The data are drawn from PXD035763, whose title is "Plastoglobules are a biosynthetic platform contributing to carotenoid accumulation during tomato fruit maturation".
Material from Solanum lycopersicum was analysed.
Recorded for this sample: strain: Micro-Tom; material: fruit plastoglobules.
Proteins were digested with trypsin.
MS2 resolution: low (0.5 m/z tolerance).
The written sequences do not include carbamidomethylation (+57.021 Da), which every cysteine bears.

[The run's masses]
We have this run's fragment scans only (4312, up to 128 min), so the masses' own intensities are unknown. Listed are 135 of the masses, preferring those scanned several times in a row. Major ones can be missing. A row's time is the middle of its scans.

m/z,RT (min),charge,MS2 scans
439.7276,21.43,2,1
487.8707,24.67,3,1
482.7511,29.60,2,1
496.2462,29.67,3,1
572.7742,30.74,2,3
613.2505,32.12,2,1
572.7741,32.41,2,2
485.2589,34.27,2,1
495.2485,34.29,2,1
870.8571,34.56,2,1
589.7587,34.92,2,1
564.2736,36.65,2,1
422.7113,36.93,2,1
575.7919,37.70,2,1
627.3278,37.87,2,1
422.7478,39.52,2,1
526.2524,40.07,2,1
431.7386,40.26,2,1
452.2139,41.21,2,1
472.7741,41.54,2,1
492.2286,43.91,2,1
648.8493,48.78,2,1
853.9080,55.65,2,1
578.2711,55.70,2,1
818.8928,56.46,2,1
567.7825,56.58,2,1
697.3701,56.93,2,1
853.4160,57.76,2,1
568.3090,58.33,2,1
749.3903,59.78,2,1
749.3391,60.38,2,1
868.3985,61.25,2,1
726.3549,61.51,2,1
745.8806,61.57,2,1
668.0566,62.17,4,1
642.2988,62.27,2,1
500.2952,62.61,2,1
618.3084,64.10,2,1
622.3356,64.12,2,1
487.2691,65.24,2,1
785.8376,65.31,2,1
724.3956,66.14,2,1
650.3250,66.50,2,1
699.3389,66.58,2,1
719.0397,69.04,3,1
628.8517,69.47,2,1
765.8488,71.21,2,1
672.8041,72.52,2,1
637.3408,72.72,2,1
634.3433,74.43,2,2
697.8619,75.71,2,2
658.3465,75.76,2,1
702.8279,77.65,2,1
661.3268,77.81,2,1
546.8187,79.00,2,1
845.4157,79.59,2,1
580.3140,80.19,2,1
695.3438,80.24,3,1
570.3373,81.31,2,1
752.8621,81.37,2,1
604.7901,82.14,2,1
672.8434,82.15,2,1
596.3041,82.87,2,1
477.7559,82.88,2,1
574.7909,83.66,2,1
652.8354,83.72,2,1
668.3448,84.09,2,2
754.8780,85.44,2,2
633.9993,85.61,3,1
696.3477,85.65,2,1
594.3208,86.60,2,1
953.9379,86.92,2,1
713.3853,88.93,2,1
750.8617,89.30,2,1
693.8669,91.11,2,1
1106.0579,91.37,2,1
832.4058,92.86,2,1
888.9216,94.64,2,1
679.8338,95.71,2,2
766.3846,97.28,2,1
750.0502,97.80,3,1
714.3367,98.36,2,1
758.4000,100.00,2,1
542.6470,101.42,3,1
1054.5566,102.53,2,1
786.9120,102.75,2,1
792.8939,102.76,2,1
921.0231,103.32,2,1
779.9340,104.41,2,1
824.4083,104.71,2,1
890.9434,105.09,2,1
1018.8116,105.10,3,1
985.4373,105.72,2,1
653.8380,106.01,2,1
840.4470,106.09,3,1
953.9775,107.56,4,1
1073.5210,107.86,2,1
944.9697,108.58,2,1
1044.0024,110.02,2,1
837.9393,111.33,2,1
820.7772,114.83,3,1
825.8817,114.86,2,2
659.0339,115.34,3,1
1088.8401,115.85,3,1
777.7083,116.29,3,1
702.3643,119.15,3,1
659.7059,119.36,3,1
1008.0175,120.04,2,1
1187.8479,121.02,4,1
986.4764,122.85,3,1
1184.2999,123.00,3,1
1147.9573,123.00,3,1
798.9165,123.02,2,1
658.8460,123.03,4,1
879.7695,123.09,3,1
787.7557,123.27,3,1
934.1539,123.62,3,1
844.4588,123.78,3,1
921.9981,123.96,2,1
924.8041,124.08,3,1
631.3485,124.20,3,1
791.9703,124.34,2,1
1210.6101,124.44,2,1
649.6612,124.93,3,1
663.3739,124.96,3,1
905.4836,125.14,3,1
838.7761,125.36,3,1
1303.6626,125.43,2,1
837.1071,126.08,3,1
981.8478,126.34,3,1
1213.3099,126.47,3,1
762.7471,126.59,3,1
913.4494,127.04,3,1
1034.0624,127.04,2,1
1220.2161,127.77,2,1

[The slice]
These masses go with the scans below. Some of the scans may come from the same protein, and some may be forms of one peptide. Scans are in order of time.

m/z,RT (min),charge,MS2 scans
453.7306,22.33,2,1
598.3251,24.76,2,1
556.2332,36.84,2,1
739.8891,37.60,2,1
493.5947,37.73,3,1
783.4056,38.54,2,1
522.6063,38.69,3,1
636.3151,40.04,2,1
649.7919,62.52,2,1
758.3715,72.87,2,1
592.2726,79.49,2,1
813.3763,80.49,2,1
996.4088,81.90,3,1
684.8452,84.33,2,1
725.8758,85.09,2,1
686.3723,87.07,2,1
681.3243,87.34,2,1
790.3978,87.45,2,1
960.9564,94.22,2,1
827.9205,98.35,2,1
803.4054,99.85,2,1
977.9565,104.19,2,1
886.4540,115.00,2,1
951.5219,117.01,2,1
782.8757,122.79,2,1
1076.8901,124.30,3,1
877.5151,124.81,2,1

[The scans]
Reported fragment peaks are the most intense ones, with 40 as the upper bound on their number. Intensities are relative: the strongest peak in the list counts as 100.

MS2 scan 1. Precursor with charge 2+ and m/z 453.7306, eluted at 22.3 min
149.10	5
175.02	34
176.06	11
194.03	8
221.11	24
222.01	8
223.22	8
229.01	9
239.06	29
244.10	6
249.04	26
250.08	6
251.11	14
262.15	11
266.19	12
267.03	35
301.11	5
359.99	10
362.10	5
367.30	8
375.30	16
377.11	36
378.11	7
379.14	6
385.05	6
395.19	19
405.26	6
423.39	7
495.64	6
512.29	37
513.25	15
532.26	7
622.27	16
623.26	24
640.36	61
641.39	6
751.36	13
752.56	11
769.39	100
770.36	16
Top candidate: HEQHLSR, probability 99%
Source protein: Oleosin (LOC101249653, A0A3Q7GXI4)
Assignments:
- y1, 175.02
- y2, 262.15
- y3, 375.30
- y4, 512.29
- y5, 640.36
- y6, 769.39
- b2, 267.03
- b3, 395.19
- b4, 532.26
- y2-H2O, 244.10
- y5-H2O, 622.27
- y5-NH3, 623.26
- y6-H2O, 751.36
- b2-H2O, 249.04
- b3-H2O, 377.11
- a2, 239.06
- a3, 367.30
- y4 isotope, 513.25
- y5 isotope, 641.39
- y6 isotope, 770.36

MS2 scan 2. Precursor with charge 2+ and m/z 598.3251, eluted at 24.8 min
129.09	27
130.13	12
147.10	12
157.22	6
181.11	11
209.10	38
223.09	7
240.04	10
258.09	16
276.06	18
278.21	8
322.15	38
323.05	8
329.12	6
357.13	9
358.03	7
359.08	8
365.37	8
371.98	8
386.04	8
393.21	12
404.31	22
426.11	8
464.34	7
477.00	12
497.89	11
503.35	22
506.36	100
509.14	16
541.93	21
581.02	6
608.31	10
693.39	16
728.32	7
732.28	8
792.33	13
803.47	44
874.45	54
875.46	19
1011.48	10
Top candidate: IAHAANDVKEK, probability 99%
Source protein: Oleosin (LOC101249653, A0A3Q7GXI4)
Assignments:
- y1, 147.10
- y2, 276.06
- y3, 404.31
- y4, 503.35
- y6, 732.28
- y7, 803.47
- y8, 874.45
- y9, 1011.48
- y9++, 506.36
- y10++, 541.93
- b3, 322.15
- b4, 393.21
- b5, 464.34
- b7, 693.39
- b8, 792.33
- y1-H2O, 129.09
- y2-H2O, 258.09
- a2, 157.22
- a4, 365.37
- y8 isotope, 875.46

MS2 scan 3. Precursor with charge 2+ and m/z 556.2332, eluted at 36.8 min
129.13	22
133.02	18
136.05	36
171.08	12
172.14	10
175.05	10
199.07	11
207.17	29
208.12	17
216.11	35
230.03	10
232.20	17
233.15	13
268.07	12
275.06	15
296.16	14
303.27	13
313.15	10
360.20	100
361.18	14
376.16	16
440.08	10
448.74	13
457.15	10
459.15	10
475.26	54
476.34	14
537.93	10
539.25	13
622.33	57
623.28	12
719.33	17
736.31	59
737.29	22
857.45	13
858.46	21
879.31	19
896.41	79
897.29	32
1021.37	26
Top candidate: TNCNFDGAGR, probability 99%
Source protein: endo-1,3(4)-beta-glucanase (A0AAB0B1P9)
Assignments:
- y1, 175.05
- y2, 232.20
- y3, 303.27
- y4, 360.20
- y5, 475.26
- y6, 622.33
- y7, 736.31
- y8, 896.41
- y8++, 448.74
- b2, 216.11
- b3, 376.16
- y7-NH3, 719.33
- b2-NH3, 199.07
- y4 isotope, 361.18
- y5 isotope, 476.34
- y6 isotope, 623.28
- y7 isotope, 737.29
- y8 isotope, 897.29

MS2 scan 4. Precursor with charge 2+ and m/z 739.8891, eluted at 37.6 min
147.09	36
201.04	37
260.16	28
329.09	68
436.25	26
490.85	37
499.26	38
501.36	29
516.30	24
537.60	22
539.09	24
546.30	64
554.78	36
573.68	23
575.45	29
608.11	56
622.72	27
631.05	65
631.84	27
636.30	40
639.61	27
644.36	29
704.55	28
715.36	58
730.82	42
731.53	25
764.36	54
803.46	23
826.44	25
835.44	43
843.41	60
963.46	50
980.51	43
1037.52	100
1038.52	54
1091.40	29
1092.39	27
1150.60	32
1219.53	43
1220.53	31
Top candidate: AEQLGHQAQQQIK, probability 99%
Source protein: Oleosin (LOC101249653, A0A3Q7GXI4)
Assignments:
- y1, 147.09
- y2, 260.16
- y4, 516.30
- y5, 644.36
- y6, 715.36
- y7, 843.41
- y8, 980.51
- y8++, 490.85
- y9, 1037.52
- y10, 1150.60
- y12++, 704.55
- b2, 201.04
- b3, 329.09
- b5, 499.26
- b6, 636.30
- b7, 764.36
- b8, 835.44
- b9, 963.46
- b10, 1091.40
- b10++, 546.30
- b11, 1219.53
- y7-NH3, 826.44
- p-H2O++, 730.82
- y9 isotope, 1038.52
- b11 isotope, 1220.53

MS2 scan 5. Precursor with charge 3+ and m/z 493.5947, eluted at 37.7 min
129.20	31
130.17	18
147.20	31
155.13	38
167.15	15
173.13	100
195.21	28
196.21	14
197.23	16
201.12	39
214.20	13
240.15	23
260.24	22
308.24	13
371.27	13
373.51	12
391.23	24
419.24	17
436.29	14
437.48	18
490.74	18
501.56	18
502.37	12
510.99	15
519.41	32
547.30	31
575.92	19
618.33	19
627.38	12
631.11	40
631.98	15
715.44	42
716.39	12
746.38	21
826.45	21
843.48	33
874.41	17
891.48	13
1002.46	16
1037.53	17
The same neutral mass as scan 4, at another charge and at about the same time. Shared peaks include scan 4's b2, y1, y2, y6, y7, y8++ and y9.
Top candidate: AEQLGHQAQQQIK, probability 99%
Source protein: Oleosin (LOC101249653, A0A3Q7GXI4)
Assignments:
- y1, 147.20
- y2, 260.24
- y6, 715.44
- y7, 843.48
- y8++, 490.74
- y9, 1037.53
- y9++, 519.41
- y10++, 575.92
- b2, 201.12
- y1-H2O, 129.20
- y3-NH3, 371.27
- y5-NH3, 627.38
- y7-NH3, 826.45
- b6-H2O, 618.33
- b7-H2O, 746.38
- a2, 173.13
- y6 isotope, 716.39

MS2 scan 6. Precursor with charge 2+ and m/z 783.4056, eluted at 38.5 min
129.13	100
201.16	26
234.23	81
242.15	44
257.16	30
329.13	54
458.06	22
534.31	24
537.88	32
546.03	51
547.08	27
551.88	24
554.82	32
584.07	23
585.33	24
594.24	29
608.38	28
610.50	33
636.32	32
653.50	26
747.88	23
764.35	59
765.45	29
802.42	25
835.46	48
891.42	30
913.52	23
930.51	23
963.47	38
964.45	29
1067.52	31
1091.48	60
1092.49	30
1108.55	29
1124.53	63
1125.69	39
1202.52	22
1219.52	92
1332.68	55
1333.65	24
Compared with scan 4, this peptide measures about 87.03 Da heavier. Recurring here: that scan's b2, b3, b6, b7, b8, b9, b10 and b11. Shifted by that mass, divided by the ion's charge: scan 4's y1 to 234.23 (y2 here), y6 to 802.42 (y7 here), y7 to 930.51 (y8 here), y8 to 1067.52 (y9 here), y8++ to 534.31 (y9++ here).
Top candidate: AEQLGHQAQQQIKS, probability 99%
Source protein: Oleosin (LOC101249653, A0A3Q7GXI4)
Assignments:
- y2, 234.23
- y7, 802.42
- y8, 930.51
- y9, 1067.52
- y9++, 534.31
- y10, 1124.53
- y13++, 747.88
- b2, 201.16
- b3, 329.13
- b6, 636.32
- b7, 764.35
- b8, 835.46
- b9, 963.47
- b10, 1091.48
- b11, 1219.52
- b12, 1332.68
- y5-H2O, 585.33
- y8-NH3, 913.52
- b11-NH3, 1202.52
- a6, 608.38
- b11++ or y11-H2O++, 610.50
- b7 isotope, 765.45
- b9 isotope, 964.45
- b10 isotope, 1092.49
- y10 isotope, 1125.69
- b12 isotope, 1333.65

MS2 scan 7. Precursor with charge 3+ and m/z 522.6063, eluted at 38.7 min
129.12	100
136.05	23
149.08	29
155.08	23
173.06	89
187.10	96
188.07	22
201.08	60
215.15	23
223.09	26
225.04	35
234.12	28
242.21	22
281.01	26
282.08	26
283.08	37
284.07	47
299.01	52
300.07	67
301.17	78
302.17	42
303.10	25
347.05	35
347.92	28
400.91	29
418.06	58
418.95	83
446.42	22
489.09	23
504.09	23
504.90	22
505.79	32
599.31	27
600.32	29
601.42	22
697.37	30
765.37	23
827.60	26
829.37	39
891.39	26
Compared with scan 4, this peptide measures about 87.03 Da heavier. The peaks in common include that scan's b2. Shifted by that mass: scan 4's y1 to 234.12 (y2 here), y2 to 347.05 (y3 here).
Top candidate: AEQLGHQAQQQIKS, probability 90%
Source protein: Oleosin (LOC101249653, A0A3Q7GXI4)
Assignments:
- y2, 234.12
- y3, 347.05
- b2, 201.08
- b8++, 418.06
- a2, 173.06
- a3, 301.17

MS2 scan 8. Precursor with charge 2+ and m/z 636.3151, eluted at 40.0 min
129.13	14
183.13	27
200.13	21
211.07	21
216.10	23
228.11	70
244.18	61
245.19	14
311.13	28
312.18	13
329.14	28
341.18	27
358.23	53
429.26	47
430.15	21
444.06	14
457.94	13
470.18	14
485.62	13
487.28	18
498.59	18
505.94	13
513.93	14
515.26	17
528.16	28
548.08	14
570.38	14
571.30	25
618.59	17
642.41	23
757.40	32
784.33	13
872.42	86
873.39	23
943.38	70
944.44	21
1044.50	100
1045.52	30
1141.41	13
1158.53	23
Top candidate: INTADDNVANPK, probability 99%
Source protein: Kinesin motor domain-containing protein (LOC101245606, A0A3Q7JIX8)
Assignments:
- y2, 244.18
- y3, 358.23
- y4, 429.26
- y6, 642.41
- y7, 757.40
- y8, 872.42
- y9, 943.38
- y10, 1044.50
- y11, 1158.53
- b2, 228.11
- b3, 329.14
- b5, 515.26
- y1-H2O, 129.13
- y3-NH3, 341.18
- y10-H2O++, 513.93
- b2-NH3, 211.07
- b3-H2O, 311.13
- a2, 200.13
- a5, 487.28
- y8 isotope, 873.39
- y9 isotope, 944.44
- y10 isotope, 1045.52

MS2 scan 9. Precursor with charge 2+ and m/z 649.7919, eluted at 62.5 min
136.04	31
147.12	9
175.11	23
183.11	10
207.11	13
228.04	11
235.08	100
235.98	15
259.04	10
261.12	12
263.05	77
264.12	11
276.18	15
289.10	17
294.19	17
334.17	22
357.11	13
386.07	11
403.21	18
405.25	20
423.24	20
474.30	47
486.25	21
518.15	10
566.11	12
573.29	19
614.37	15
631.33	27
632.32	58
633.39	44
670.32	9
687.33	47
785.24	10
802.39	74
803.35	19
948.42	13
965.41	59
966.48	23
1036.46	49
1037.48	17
Top candidate: DFAYDNVANNR, probability 99%
Source protein: Uncharacterized protein (LOC101268377, A0A3Q7FRI6)
Assignments:
- y1, 175.11
- y2, 289.10
- y3, 403.21
- y4, 474.30
- y5, 573.29
- y6, 687.33
- y7, 802.39
- y8, 965.41
- y9, 1036.46
- b2, 263.05
- b3, 334.17
- y3-NH3, 386.07
- y6-NH3, 670.32
- y8-NH3, 948.42
- a2, 235.08
- Y immonium, 136.04
- y7 isotope, 803.35
- y8 isotope, 966.48
- y9 isotope, 1037.48

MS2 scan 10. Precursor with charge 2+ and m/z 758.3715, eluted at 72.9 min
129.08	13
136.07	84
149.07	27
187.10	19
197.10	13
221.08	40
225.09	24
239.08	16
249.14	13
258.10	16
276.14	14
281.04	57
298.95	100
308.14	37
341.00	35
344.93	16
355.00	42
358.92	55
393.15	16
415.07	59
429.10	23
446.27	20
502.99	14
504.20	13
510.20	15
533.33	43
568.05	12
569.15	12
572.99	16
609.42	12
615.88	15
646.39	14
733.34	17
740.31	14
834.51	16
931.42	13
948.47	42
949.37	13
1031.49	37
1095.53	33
Top candidate: SGYIM[+15.9949]NTSISGLEK, probability 99%
Source protein: NADH dehydrogenase [ubiquinone] iron-sulfur protein 1, mitochondrial (LOC101263481, A0A3Q7JJ90)
Assignments:
- y2, 276.14
- y4, 446.27
- y5, 533.33
- y6, 646.39
- y7, 733.34
- y8, 834.51
- y9, 948.47
- y10, 1095.53
- b3, 308.14
- y1-H2O, 129.08
- y2-H2O, 258.10
- y9-NH3, 931.42
- a4, 393.15
- Y immonium, 136.07
- y9 isotope, 949.37

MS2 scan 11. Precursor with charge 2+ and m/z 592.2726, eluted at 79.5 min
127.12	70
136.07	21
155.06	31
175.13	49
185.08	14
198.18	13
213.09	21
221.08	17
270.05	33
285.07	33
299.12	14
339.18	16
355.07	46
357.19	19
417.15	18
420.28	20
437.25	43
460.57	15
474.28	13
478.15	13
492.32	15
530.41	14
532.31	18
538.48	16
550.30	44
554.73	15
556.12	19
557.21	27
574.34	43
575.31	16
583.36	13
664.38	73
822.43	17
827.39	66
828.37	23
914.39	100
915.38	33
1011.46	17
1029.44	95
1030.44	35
Top candidate: GPDSYNLFDR, probability 99%
Source protein: Cupin type-1 domain-containing protein (A0A3Q7J1U2)
Assignments:
- y1, 175.13
- y3, 437.25
- y4, 550.30
- y5, 664.38
- y6, 827.39
- y7, 914.39
- y8, 1029.44
- b2, 155.06
- b3, 270.05
- b4, 357.19
- y3-NH3, 420.28
- y4-H2O, 532.31
- y8-H2O, 1011.46
- y9-H2O++, 554.73
- b4-H2O, 339.18
- a2, 127.12
- p-H2O++, 583.36
- Y immonium, 136.07
- y6 isotope, 828.37
- y7 isotope, 915.38
- y8 isotope, 1030.44

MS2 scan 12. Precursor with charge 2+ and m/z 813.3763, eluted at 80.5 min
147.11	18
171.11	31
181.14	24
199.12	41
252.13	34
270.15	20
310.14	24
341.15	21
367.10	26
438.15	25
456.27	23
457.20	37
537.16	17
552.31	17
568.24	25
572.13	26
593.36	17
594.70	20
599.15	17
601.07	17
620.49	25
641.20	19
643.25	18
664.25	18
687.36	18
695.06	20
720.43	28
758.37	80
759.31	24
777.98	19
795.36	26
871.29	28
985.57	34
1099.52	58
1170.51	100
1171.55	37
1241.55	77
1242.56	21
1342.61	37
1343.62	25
Top candidate: DAPTAANNLGEDFYK, probability 99%
Source protein: CBS domain-containing protein (LOC101251498, A0A3Q7ETL5)
Assignments:
- y1, 147.11
- y2, 310.14
- y3, 457.20
- y4, 572.13
- y6, 758.37
- y7, 871.29
- y8, 985.57
- y9, 1099.52
- y10, 1170.51
- y11, 1241.55
- y12, 1342.61
- y13++, 720.43
- b5, 456.27
- b7, 641.20
- b4-H2O, 367.10
- b5-H2O, 438.15
- y6 isotope, 759.31
- y10 isotope, 1171.55
- y11 isotope, 1242.56
- y12 isotope, 1343.62

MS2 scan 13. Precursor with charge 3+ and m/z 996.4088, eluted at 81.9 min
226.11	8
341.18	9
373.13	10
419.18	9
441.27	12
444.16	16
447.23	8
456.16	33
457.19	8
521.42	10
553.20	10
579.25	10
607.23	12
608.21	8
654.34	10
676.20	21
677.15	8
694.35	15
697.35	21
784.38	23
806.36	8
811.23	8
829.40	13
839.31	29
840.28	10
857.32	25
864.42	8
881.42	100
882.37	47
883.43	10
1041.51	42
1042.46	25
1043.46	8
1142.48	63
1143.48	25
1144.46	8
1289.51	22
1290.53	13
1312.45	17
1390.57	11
Top candidate: CPDAYSYPQDDPTSTFTCPSGSTNYR, probability 99%
Source protein: endo-1,3(4)-beta-glucanase (A0AAB0B1P9)
Assignments:
- y4, 553.20
- y6, 697.35
- y7, 784.38
- y8, 881.42
- y8++, 441.27
- y9, 1041.51
- y9++, 521.42
- y10, 1142.48
- y11, 1289.51
- y12, 1390.57
- b3, 373.13
- b4, 444.16
- b5, 607.23
- b6, 694.35
- b7, 857.32
- b11, 1312.45
- y8-NH3, 864.42
- b6-H2O, 676.20
- b7-H2O, 839.31
- a5, 579.25
- y15-H2O++ or a7, 829.40
- b6-H2O isotope, 677.15
- b7-H2O isotope, 840.28
- y8 isotope, 882.37
- y9 isotope, 1042.46
- y10 isotope, 1143.48
- y11 isotope, 1290.53

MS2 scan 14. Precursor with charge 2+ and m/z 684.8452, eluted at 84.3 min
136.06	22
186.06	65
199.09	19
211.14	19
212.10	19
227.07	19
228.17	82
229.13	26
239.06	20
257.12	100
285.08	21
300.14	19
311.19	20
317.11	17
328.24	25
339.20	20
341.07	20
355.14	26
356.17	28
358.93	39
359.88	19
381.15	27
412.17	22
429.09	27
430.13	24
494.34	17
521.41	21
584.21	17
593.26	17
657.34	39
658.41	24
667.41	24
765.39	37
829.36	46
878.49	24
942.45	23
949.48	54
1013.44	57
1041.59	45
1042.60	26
Top candidate: ANAVALGDYLM[+15.9949]SK, probability 99%
Source protein: Serine hydroxymethyltransferase (LOC101256090, A0A3Q7GNF6)
Assignments:
- y3, 381.15
- y4, 494.34
- y5, 657.34
- y7, 829.36
- y8, 942.45
- y9, 1013.44
- b2, 186.06
- b3, 257.12
- b4, 356.17
- b3-H2O, 239.06
- b4-NH3, 339.20
- a4, 328.24
- Y immonium, 136.06

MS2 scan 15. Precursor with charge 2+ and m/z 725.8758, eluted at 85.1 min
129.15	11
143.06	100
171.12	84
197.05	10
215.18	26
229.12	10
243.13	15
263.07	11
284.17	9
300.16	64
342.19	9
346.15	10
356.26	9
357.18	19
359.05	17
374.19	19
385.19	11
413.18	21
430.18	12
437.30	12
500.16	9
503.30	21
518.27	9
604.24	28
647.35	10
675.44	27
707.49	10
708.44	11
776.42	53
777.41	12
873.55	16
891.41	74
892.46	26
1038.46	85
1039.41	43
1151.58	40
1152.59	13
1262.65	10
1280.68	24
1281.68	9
Top candidate: AVELFDTATEQVK, probability 99%
Source protein: Neutral ceramidase (A0A3Q7FD22)
Assignments:
- y3, 374.19
- y4, 503.30
- y5, 604.24
- y7, 776.42
- y8, 891.41
- y9, 1038.46
- y10, 1151.58
- y11, 1280.68
- b2, 171.12
- b3, 300.16
- b4, 413.18
- y1-H2O, 129.15
- y2-NH3, 229.12
- y3-H2O, 356.26
- y3-NH3, 357.18
- y8-H2O++, 437.30
- y11-H2O, 1262.65
- a2, 143.06
- a4, 385.19
- a6, 647.35
- y6 or b6, 675.44
- y7 isotope, 777.41
- y8 isotope, 892.46
- y9 isotope, 1039.41
- y10 isotope, 1152.59
- y11 isotope, 1281.68

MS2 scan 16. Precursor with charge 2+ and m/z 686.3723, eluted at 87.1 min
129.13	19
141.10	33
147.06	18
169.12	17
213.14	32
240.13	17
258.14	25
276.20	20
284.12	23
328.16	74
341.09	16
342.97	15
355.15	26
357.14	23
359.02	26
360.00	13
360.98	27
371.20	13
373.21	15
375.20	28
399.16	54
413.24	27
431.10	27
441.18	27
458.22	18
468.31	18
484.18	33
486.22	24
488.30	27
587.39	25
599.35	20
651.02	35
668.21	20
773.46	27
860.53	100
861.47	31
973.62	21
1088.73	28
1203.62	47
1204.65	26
Top candidate: APDDISSVVLVEK, probability 99%
Source protein: Uncharacterized protein (LOC101268377, A0A3Q7FRI6)
Assignments:
- y1, 147.06
- y2, 276.20
- y3, 375.20
- y4, 488.30
- y5, 587.39
- y7, 773.46
- y8, 860.53
- y8++, 431.10
- y9, 973.62
- y10, 1088.73
- y11, 1203.62
- y12++, 651.02
- b2, 169.12
- b3, 284.12
- b4, 399.16
- b6, 599.35
- y1-H2O, 129.13
- y2-H2O, 258.14
- y3-H2O, 357.14
- b7-H2O, 668.21
- a2, 141.10
- a4, 371.20
- a5, 484.18
- y8 isotope, 861.47
- y11 isotope, 1204.65

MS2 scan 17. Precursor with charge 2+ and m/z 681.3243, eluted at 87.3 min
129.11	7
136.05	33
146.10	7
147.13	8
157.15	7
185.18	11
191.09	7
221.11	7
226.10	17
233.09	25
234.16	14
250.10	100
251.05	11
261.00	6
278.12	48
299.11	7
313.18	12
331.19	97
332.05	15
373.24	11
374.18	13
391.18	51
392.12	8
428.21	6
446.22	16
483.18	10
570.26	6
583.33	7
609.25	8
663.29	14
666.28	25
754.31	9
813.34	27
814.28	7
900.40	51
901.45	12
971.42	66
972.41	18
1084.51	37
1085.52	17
Top candidate: NYLASFGYDPSK, probability 99%
Source protein: Lipocalin/cytosolic fatty-acid binding domain-containing protein (LOC101260607, A0A3Q7J1C7)
Assignments:
- y1, 147.13
- y2, 234.16
- y3, 331.19
- y4, 446.22
- y5, 609.25
- y6, 666.28
- y7, 813.34
- y8, 900.40
- y9, 971.42
- y10, 1084.51
- b2, 278.12
- b3, 391.18
- y1-H2O, 129.11
- y3-H2O, 313.18
- y4-H2O, 428.21
- b2-NH3, 261.00
- b3-H2O, 373.24
- b3-NH3, 374.18
- a2, 250.10
- Y immonium, 136.05
- b3 isotope, 392.12
- y7 isotope, 814.28
- y8 isotope, 901.45
- y9 isotope, 972.41
- y10 isotope, 1085.52

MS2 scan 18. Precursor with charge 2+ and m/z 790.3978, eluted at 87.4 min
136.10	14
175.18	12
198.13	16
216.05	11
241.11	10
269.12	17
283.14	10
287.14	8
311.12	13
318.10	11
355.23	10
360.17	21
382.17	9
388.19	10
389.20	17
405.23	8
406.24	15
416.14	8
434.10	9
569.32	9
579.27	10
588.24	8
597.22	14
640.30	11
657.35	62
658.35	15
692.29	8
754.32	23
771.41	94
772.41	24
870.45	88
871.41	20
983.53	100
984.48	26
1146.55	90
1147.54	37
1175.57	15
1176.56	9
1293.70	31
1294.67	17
Top candidate: AGSAFYLVNPAEGQR, probability 99%
Source protein: Cupin type-1 domain-containing protein (A0A3Q7J1U2)
Assignments:
- y1, 175.18
- y3, 360.17
- y6, 657.35
- y7, 771.41
- y8, 870.45
- y9, 983.53
- y10, 1146.55
- y11, 1293.70
- b3, 216.05
- b4, 287.14
- b5, 434.10
- b6, 597.22
- y6-NH3, 640.30
- y7-NH3, 754.32
- b3-H2O, 198.13
- b4-H2O, 269.12
- b5-H2O, 416.14
- b6-H2O, 579.27
- b7-H2O, 692.29
- a5, 406.24
- a6, 569.32
- Y immonium, 136.10
- y6 isotope, 658.35
- y7 isotope, 772.41
- y8 isotope, 871.41
- y9 isotope, 984.48
- y10 isotope, 1147.54
- y11 isotope, 1294.67

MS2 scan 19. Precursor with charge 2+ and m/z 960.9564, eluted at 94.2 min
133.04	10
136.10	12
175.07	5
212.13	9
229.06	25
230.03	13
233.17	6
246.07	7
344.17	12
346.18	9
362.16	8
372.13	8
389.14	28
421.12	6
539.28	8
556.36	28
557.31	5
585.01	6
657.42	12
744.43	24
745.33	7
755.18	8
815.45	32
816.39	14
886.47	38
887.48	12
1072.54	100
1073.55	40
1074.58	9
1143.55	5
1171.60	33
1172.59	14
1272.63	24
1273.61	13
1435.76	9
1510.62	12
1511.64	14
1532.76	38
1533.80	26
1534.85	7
Top candidate: NNCPYTVWAASTPIGGGR, probability 99%
Source protein: endo-1,3(4)-beta-glucanase (A0AAB0B1P9) (or a close relative)
Assignments:
- y1, 175.07
- y4, 346.18
- y6, 556.36
- y7, 657.42
- y8, 744.43
- y9, 815.45
- y10, 886.47
- y11, 1072.54
- y12, 1171.60
- y13, 1272.63
- y14, 1435.76
- y15, 1532.76
- b2, 229.06
- b3, 389.14
- y6-NH3, 539.28
- b2-NH3, 212.13
- b3-NH3, 372.13
- Y immonium, 136.10
- y6 isotope, 557.31
- y8 isotope, 745.33
- y9 isotope, 816.39
- y10 isotope, 887.48
- y11 isotope, 1073.55
- y12 isotope, 1172.59
- y13 isotope, 1273.61
- y15 isotope, 1533.80

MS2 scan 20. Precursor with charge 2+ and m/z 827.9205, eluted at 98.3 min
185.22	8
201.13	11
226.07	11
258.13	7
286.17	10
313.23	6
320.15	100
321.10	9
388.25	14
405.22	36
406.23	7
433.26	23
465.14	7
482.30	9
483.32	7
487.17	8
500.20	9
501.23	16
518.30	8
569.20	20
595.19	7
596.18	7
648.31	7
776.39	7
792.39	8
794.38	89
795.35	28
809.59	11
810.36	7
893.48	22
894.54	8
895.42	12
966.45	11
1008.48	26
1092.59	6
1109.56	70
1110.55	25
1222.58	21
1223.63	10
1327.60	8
Top candidate: FGDLITDVPQSSTFK, probability 99%
Source protein: Neutral ceramidase (A0A3Q7FD22)
Assignments:
- y4, 482.30
- y5, 569.20
- y7, 794.38
- y8, 893.48
- y9, 1008.48
- y10, 1109.56
- y11, 1222.58
- b3, 320.15
- b4, 433.26
- y4-NH3, 465.14
- y7-H2O, 776.39
- y10-NH3, 1092.59
- a4, 405.22
- a5, 518.30
- y7 isotope, 795.35
- y8 isotope, 894.54
- y10 isotope, 1110.55
- y11 isotope, 1223.63

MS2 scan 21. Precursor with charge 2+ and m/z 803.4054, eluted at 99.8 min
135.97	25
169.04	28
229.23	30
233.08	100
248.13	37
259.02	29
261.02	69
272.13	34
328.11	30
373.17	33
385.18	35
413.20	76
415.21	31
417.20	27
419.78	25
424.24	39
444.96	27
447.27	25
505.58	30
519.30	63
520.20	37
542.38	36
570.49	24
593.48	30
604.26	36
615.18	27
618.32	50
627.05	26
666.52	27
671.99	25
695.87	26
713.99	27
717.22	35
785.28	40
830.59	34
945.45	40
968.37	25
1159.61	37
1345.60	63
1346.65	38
Top candidate: M[+15.9949]LGEDVDLVVGDVTK, probability 99%
Source protein: Uncharacterized protein (LOC101268540, A0A3Q7F395)
Assignments:
- y2, 248.13
- y5, 519.30
- y6, 618.32
- y7, 717.22
- y8, 830.59
- y9, 945.45
- y11, 1159.61
- y13, 1345.60
- b2, 261.02
- b4, 447.27
- a2, 233.08
- y13 isotope, 1346.65

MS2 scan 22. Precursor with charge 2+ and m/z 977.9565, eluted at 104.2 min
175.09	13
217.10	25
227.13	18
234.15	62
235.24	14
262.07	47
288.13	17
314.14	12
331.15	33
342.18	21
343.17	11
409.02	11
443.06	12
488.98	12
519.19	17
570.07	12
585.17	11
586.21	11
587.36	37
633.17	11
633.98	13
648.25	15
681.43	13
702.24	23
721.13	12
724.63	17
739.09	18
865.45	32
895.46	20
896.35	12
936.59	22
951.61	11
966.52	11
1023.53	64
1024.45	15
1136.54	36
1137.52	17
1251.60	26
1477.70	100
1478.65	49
Top candidate: NFSEPEDLSAYDGLELR, probability 99%
Source protein: Uncharacterized protein (LOC101268540, A0A3Q7F395)
Assignments:
- y1, 175.09
- y2, 288.13
- y5, 587.36
- y6, 702.24
- y7, 865.45
- y8, 936.59
- y9, 1023.53
- y10, 1136.54
- y11, 1251.60
- y13, 1477.70
- b2, 262.07
- b3-H2O, 331.15
- a2, 234.15
- y9 isotope, 1024.45
- y10 isotope, 1137.52
- y13 isotope, 1478.65

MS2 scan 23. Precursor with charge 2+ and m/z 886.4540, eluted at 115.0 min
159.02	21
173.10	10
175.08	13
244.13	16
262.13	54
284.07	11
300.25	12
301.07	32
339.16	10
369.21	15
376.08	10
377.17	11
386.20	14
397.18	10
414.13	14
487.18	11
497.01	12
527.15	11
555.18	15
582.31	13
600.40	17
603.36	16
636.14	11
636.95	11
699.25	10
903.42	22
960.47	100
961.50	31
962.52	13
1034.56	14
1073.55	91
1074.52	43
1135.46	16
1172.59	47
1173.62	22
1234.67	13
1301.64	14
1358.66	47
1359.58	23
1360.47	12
Top candidate: WGGLGEVLGGNELIDSR, probability 99%
Source protein: Transmembrane 9 superfamily member (A0A3Q7IUF3)
Assignments:
- y1, 175.08
- y2, 262.13
- y3, 377.17
- y5, 603.36
- y8, 903.42
- y9, 960.47
- y10, 1073.55
- y11, 1172.59
- y12, 1301.64
- y13, 1358.66
- b3, 301.07
- b4, 414.13
- b6, 600.40
- b7, 699.25
- b3-NH3, 284.07
- b4-NH3, 397.18
- b6-H2O, 582.31
- a4, 386.20
- b2 or y2-H2O, 244.13
- y9 isotope, 961.50
- y10 isotope, 1074.52
- y11 isotope, 1173.62
- y13 isotope, 1359.58

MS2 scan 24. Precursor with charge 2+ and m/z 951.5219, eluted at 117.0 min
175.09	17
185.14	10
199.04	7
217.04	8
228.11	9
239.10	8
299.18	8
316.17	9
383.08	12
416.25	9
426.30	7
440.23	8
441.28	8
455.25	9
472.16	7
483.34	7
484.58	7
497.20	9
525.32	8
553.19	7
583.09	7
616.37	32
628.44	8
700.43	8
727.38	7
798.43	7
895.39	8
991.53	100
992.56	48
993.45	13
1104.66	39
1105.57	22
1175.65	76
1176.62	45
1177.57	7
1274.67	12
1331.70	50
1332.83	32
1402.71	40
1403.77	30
Top candidate: ALSEVAGVALPYDSLGAIR, probability 99%
Source protein: NADH dehydrogenase [ubiquinone] iron-sulfur protein 1, mitochondrial (LOC101263481, A0A3Q7JJ90)
Assignments:
- y1, 175.09
- y4, 416.25
- y6, 616.37
- y9, 991.53
- y10, 1104.66
- y11, 1175.65
- y12, 1274.67
- y13, 1331.70
- y14, 1402.71
- b2, 185.14
- b7, 628.44
- b8, 727.38
- b9, 798.43
- b4-H2O, 383.08
- a5, 472.16
- y9 isotope, 992.56
- y10 isotope, 1105.57
- y11 isotope, 1176.62
- y13 isotope, 1332.83
- y14 isotope, 1403.77

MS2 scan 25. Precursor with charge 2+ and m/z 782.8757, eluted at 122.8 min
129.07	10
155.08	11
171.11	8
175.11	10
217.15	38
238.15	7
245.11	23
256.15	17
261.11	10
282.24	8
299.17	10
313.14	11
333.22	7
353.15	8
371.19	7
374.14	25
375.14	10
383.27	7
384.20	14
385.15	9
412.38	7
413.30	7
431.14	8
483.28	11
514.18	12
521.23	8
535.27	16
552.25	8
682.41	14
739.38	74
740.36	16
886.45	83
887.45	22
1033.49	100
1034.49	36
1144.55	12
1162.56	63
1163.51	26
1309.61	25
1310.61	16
Top candidate: TGPFEFFGFTTTGR, probability 99%
Source protein: Cupin type-1 domain-containing protein (A0A3Q7J1U2)
Assignments:
- y1, 175.11
- y3, 333.22
- y5, 535.27
- y6, 682.41
- y7, 739.38
- y8, 886.45
- y9, 1033.49
- y10, 1162.56
- y11, 1309.61
- b3, 256.15
- y10-H2O, 1144.55
- b3-H2O, 238.15
- b5-H2O, 514.18
- y7 isotope, 740.36
- y8 isotope, 887.45
- y9 isotope, 1034.49
- y10 isotope, 1163.51
- y11 isotope, 1310.61

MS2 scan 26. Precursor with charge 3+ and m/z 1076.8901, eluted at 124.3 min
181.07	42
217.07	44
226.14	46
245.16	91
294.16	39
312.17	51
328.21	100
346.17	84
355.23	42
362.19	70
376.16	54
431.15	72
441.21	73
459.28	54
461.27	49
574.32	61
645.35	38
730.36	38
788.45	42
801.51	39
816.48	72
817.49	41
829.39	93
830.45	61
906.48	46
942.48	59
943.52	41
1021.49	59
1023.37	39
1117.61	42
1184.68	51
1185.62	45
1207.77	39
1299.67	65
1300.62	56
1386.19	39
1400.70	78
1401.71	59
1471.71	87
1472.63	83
Top candidate: FPTLPFIPKEPYDVIATDYDNFALVSGAK, probability 99%
Source protein: Lipocalin/cytosolic fatty-acid binding domain-containing protein (LOC101260607, A0A3Q7J1C7)
Assignments:
- y4, 362.19
- y5, 461.27
- y6, 574.32
- y7, 645.35
- y9, 906.48
- y10, 1021.49
- y11, 1184.68
- y12, 1299.67
- y13, 1400.70
- y14, 1471.71
- y25++, 1386.19
- b2, 245.16
- b3, 346.17
- b4, 459.28
- b7, 816.48
- b18++, 1023.37
- b3-H2O, 328.21
- b4-H2O, 441.21
- a2, 217.07
- b7 isotope, 817.49
- y11 isotope, 1185.62
- y12 isotope, 1300.62
- y13 isotope, 1401.71
- y14 isotope, 1472.63

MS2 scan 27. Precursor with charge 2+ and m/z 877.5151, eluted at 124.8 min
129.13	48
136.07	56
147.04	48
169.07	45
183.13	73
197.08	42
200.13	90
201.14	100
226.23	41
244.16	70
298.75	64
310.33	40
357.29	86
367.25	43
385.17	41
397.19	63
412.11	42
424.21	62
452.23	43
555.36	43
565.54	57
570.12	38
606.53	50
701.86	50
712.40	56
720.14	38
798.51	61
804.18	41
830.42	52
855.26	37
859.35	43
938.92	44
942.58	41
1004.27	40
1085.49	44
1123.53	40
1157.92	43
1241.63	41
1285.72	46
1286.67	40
Top candidate: AQLGVEAFANALLVIPK, probability 90%
Source protein: T-complex protein 1 subunit zeta (LOC101258617, A0A3Q7FJZ3)
Assignments:
- y1, 147.04
- y2, 244.16
- y3, 357.29
- y10, 1085.49
- y12, 1285.72
- b2, 200.13
- y1-H2O, 129.13
- y2-H2O, 226.23
- b5-NH3, 452.23
- y12 isotope, 1286.67

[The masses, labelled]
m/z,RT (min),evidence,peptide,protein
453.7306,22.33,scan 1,HEQHLSR,Oleosin (A0A3Q7GXI4)
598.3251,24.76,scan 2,IAHAANDVKEK,Oleosin (A0A3Q7GXI4)
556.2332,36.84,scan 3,TNCNFDGAGR,"endo-1,3(4)-beta-glucanase (A0AAB0B1P9)"
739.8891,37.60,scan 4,AEQLGHQAQQQIK,Oleosin (A0A3Q7GXI4)
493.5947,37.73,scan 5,AEQLGHQAQQQIK,Oleosin (A0A3Q7GXI4)
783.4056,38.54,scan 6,AEQLGHQAQQQIKS,Oleosin (A0A3Q7GXI4)
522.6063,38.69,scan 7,AEQLGHQAQQQIKS,Oleosin (A0A3Q7GXI4)
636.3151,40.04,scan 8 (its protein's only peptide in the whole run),INTADDNVANPK,Kinesin motor domain-containing protein (A0A3Q7JIX8) (rests on one peptide)
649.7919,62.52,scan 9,DFAYDNVANNR,Uncharacterized protein (A0A3Q7FRI6)
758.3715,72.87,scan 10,SGYIM[+15.9949]NTSISGLEK,"NADH dehydrogenase [ubiquinone] iron-sulfur protein 1, mitochondrial (A0A3Q7JJ90)"
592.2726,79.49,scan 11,GPDSYNLFDR,Cupin type-1 domain-containing protein (A0A3Q7J1U2)
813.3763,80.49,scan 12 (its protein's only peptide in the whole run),DAPTAANNLGEDFYK,CBS domain-containing protein (A0A3Q7ETL5) (rests on one peptide)
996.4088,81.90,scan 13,CPDAYSYPQDDPTSTFTCPSGSTNYR,"endo-1,3(4)-beta-glucanase (A0AAB0B1P9)"
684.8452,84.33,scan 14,ANAVALGDYLM[+15.9949]SK,Serine hydroxymethyltransferase (A0A3Q7GNF6)
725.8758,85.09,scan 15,AVELFDTATEQVK,Neutral ceramidase (A0A3Q7FD22)
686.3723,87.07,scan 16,APDDISSVVLVEK,Uncharacterized protein (A0A3Q7FRI6)
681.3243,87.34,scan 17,NYLASFGYDPSK,Lipocalin/cytosolic fatty-acid binding domain-containing protein (A0A3Q7J1C7)
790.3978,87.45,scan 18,AGSAFYLVNPAEGQR,Cupin type-1 domain-containing protein (A0A3Q7J1U2)
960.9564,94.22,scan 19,NNCPYTVWAASTPIGGGR,"endo-1,3(4)-beta-glucanase (A0AAB0B1P9) (or a close relative)"
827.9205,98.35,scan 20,FGDLITDVPQSSTFK,Neutral ceramidase (A0A3Q7FD22)
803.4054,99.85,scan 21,M[+15.9949]LGEDVDLVVGDVTK,Uncharacterized protein (A0A3Q7F395)
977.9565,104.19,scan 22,NFSEPEDLSAYDGLELR,Uncharacterized protein (A0A3Q7F395)
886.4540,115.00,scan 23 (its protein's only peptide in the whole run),WGGLGEVLGGNELIDSR,Transmembrane 9 superfamily member (A0A3Q7IUF3) (rests on one peptide)
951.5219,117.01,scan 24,ALSEVAGVALPYDSLGAIR,"NADH dehydrogenase [ubiquinone] iron-sulfur protein 1, mitochondrial (A0A3Q7JJ90)"
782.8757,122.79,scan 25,TGPFEFFGFTTTGR,Cupin type-1 domain-containing protein (A0A3Q7J1U2)
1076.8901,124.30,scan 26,FPTLPFIPKEPYDVIATDYDNFALVSGAK,Lipocalin/cytosolic fatty-acid binding domain-containing protein (A0A3Q7J1C7)
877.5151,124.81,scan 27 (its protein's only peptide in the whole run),AQLGVEAFANALLVIPK,T-complex protein 1 subunit zeta (A0A3Q7FJZ3) (rests on one peptide)

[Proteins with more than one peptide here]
- Scans 1, 2, 4, 5, 6 and 7: 4 peptides of Oleosin (LOC101249653, A0A3Q7GXI4). These scans cover residues 7-13 and 110-134 of its 134 residues.
- Scans 3, 13 and 19: 3 peptides of endo-1,3(4)-beta-glucanase (A0AAB0B1P9). These scans cover residues 28-45, 320-329 and 446-471 of its 496 residues. 1 of the peptides could also come from a close relative.
- Scans 9 and 16: 2 peptides of Uncharacterized protein (LOC101268377, A0A3Q7FRI6). These scans cover residues 112-124 and 161-171 of its 183 residues.
- Scans 10 and 24: 2 peptides of NADH dehydrogenase [ubiquinone] iron-sulfur protein 1, mitochondrial (LOC101263481, A0A3Q7JJ90). These scans cover residues 418-431 and 654-672 of its 739 residues.
- Scans 11, 18 and 25: 3 peptides of Cupin type-1 domain-containing protein (A0A3Q7J1U2). These scans cover residues 130-144, 292-301 and 398-411 of its 511 residues.
- Scans 15 and 20: 2 peptides of Neutral ceramidase (A0A3Q7FD22). These scans cover residues 391-403 and 644-658 of its 764 residues.
- Scans 17 and 26: 2 peptides of Lipocalin/cytosolic fatty-acid binding domain-containing protein (LOC101260607, A0A3Q7J1C7). These scans cover residues 207-235 and 259-270 of its 333 residues.
- Scans 21 and 22: 2 peptides of Uncharacterized protein (LOC101268540, A0A3Q7F395). These scans cover residues 159-173 and 316-332 of its 592 residues.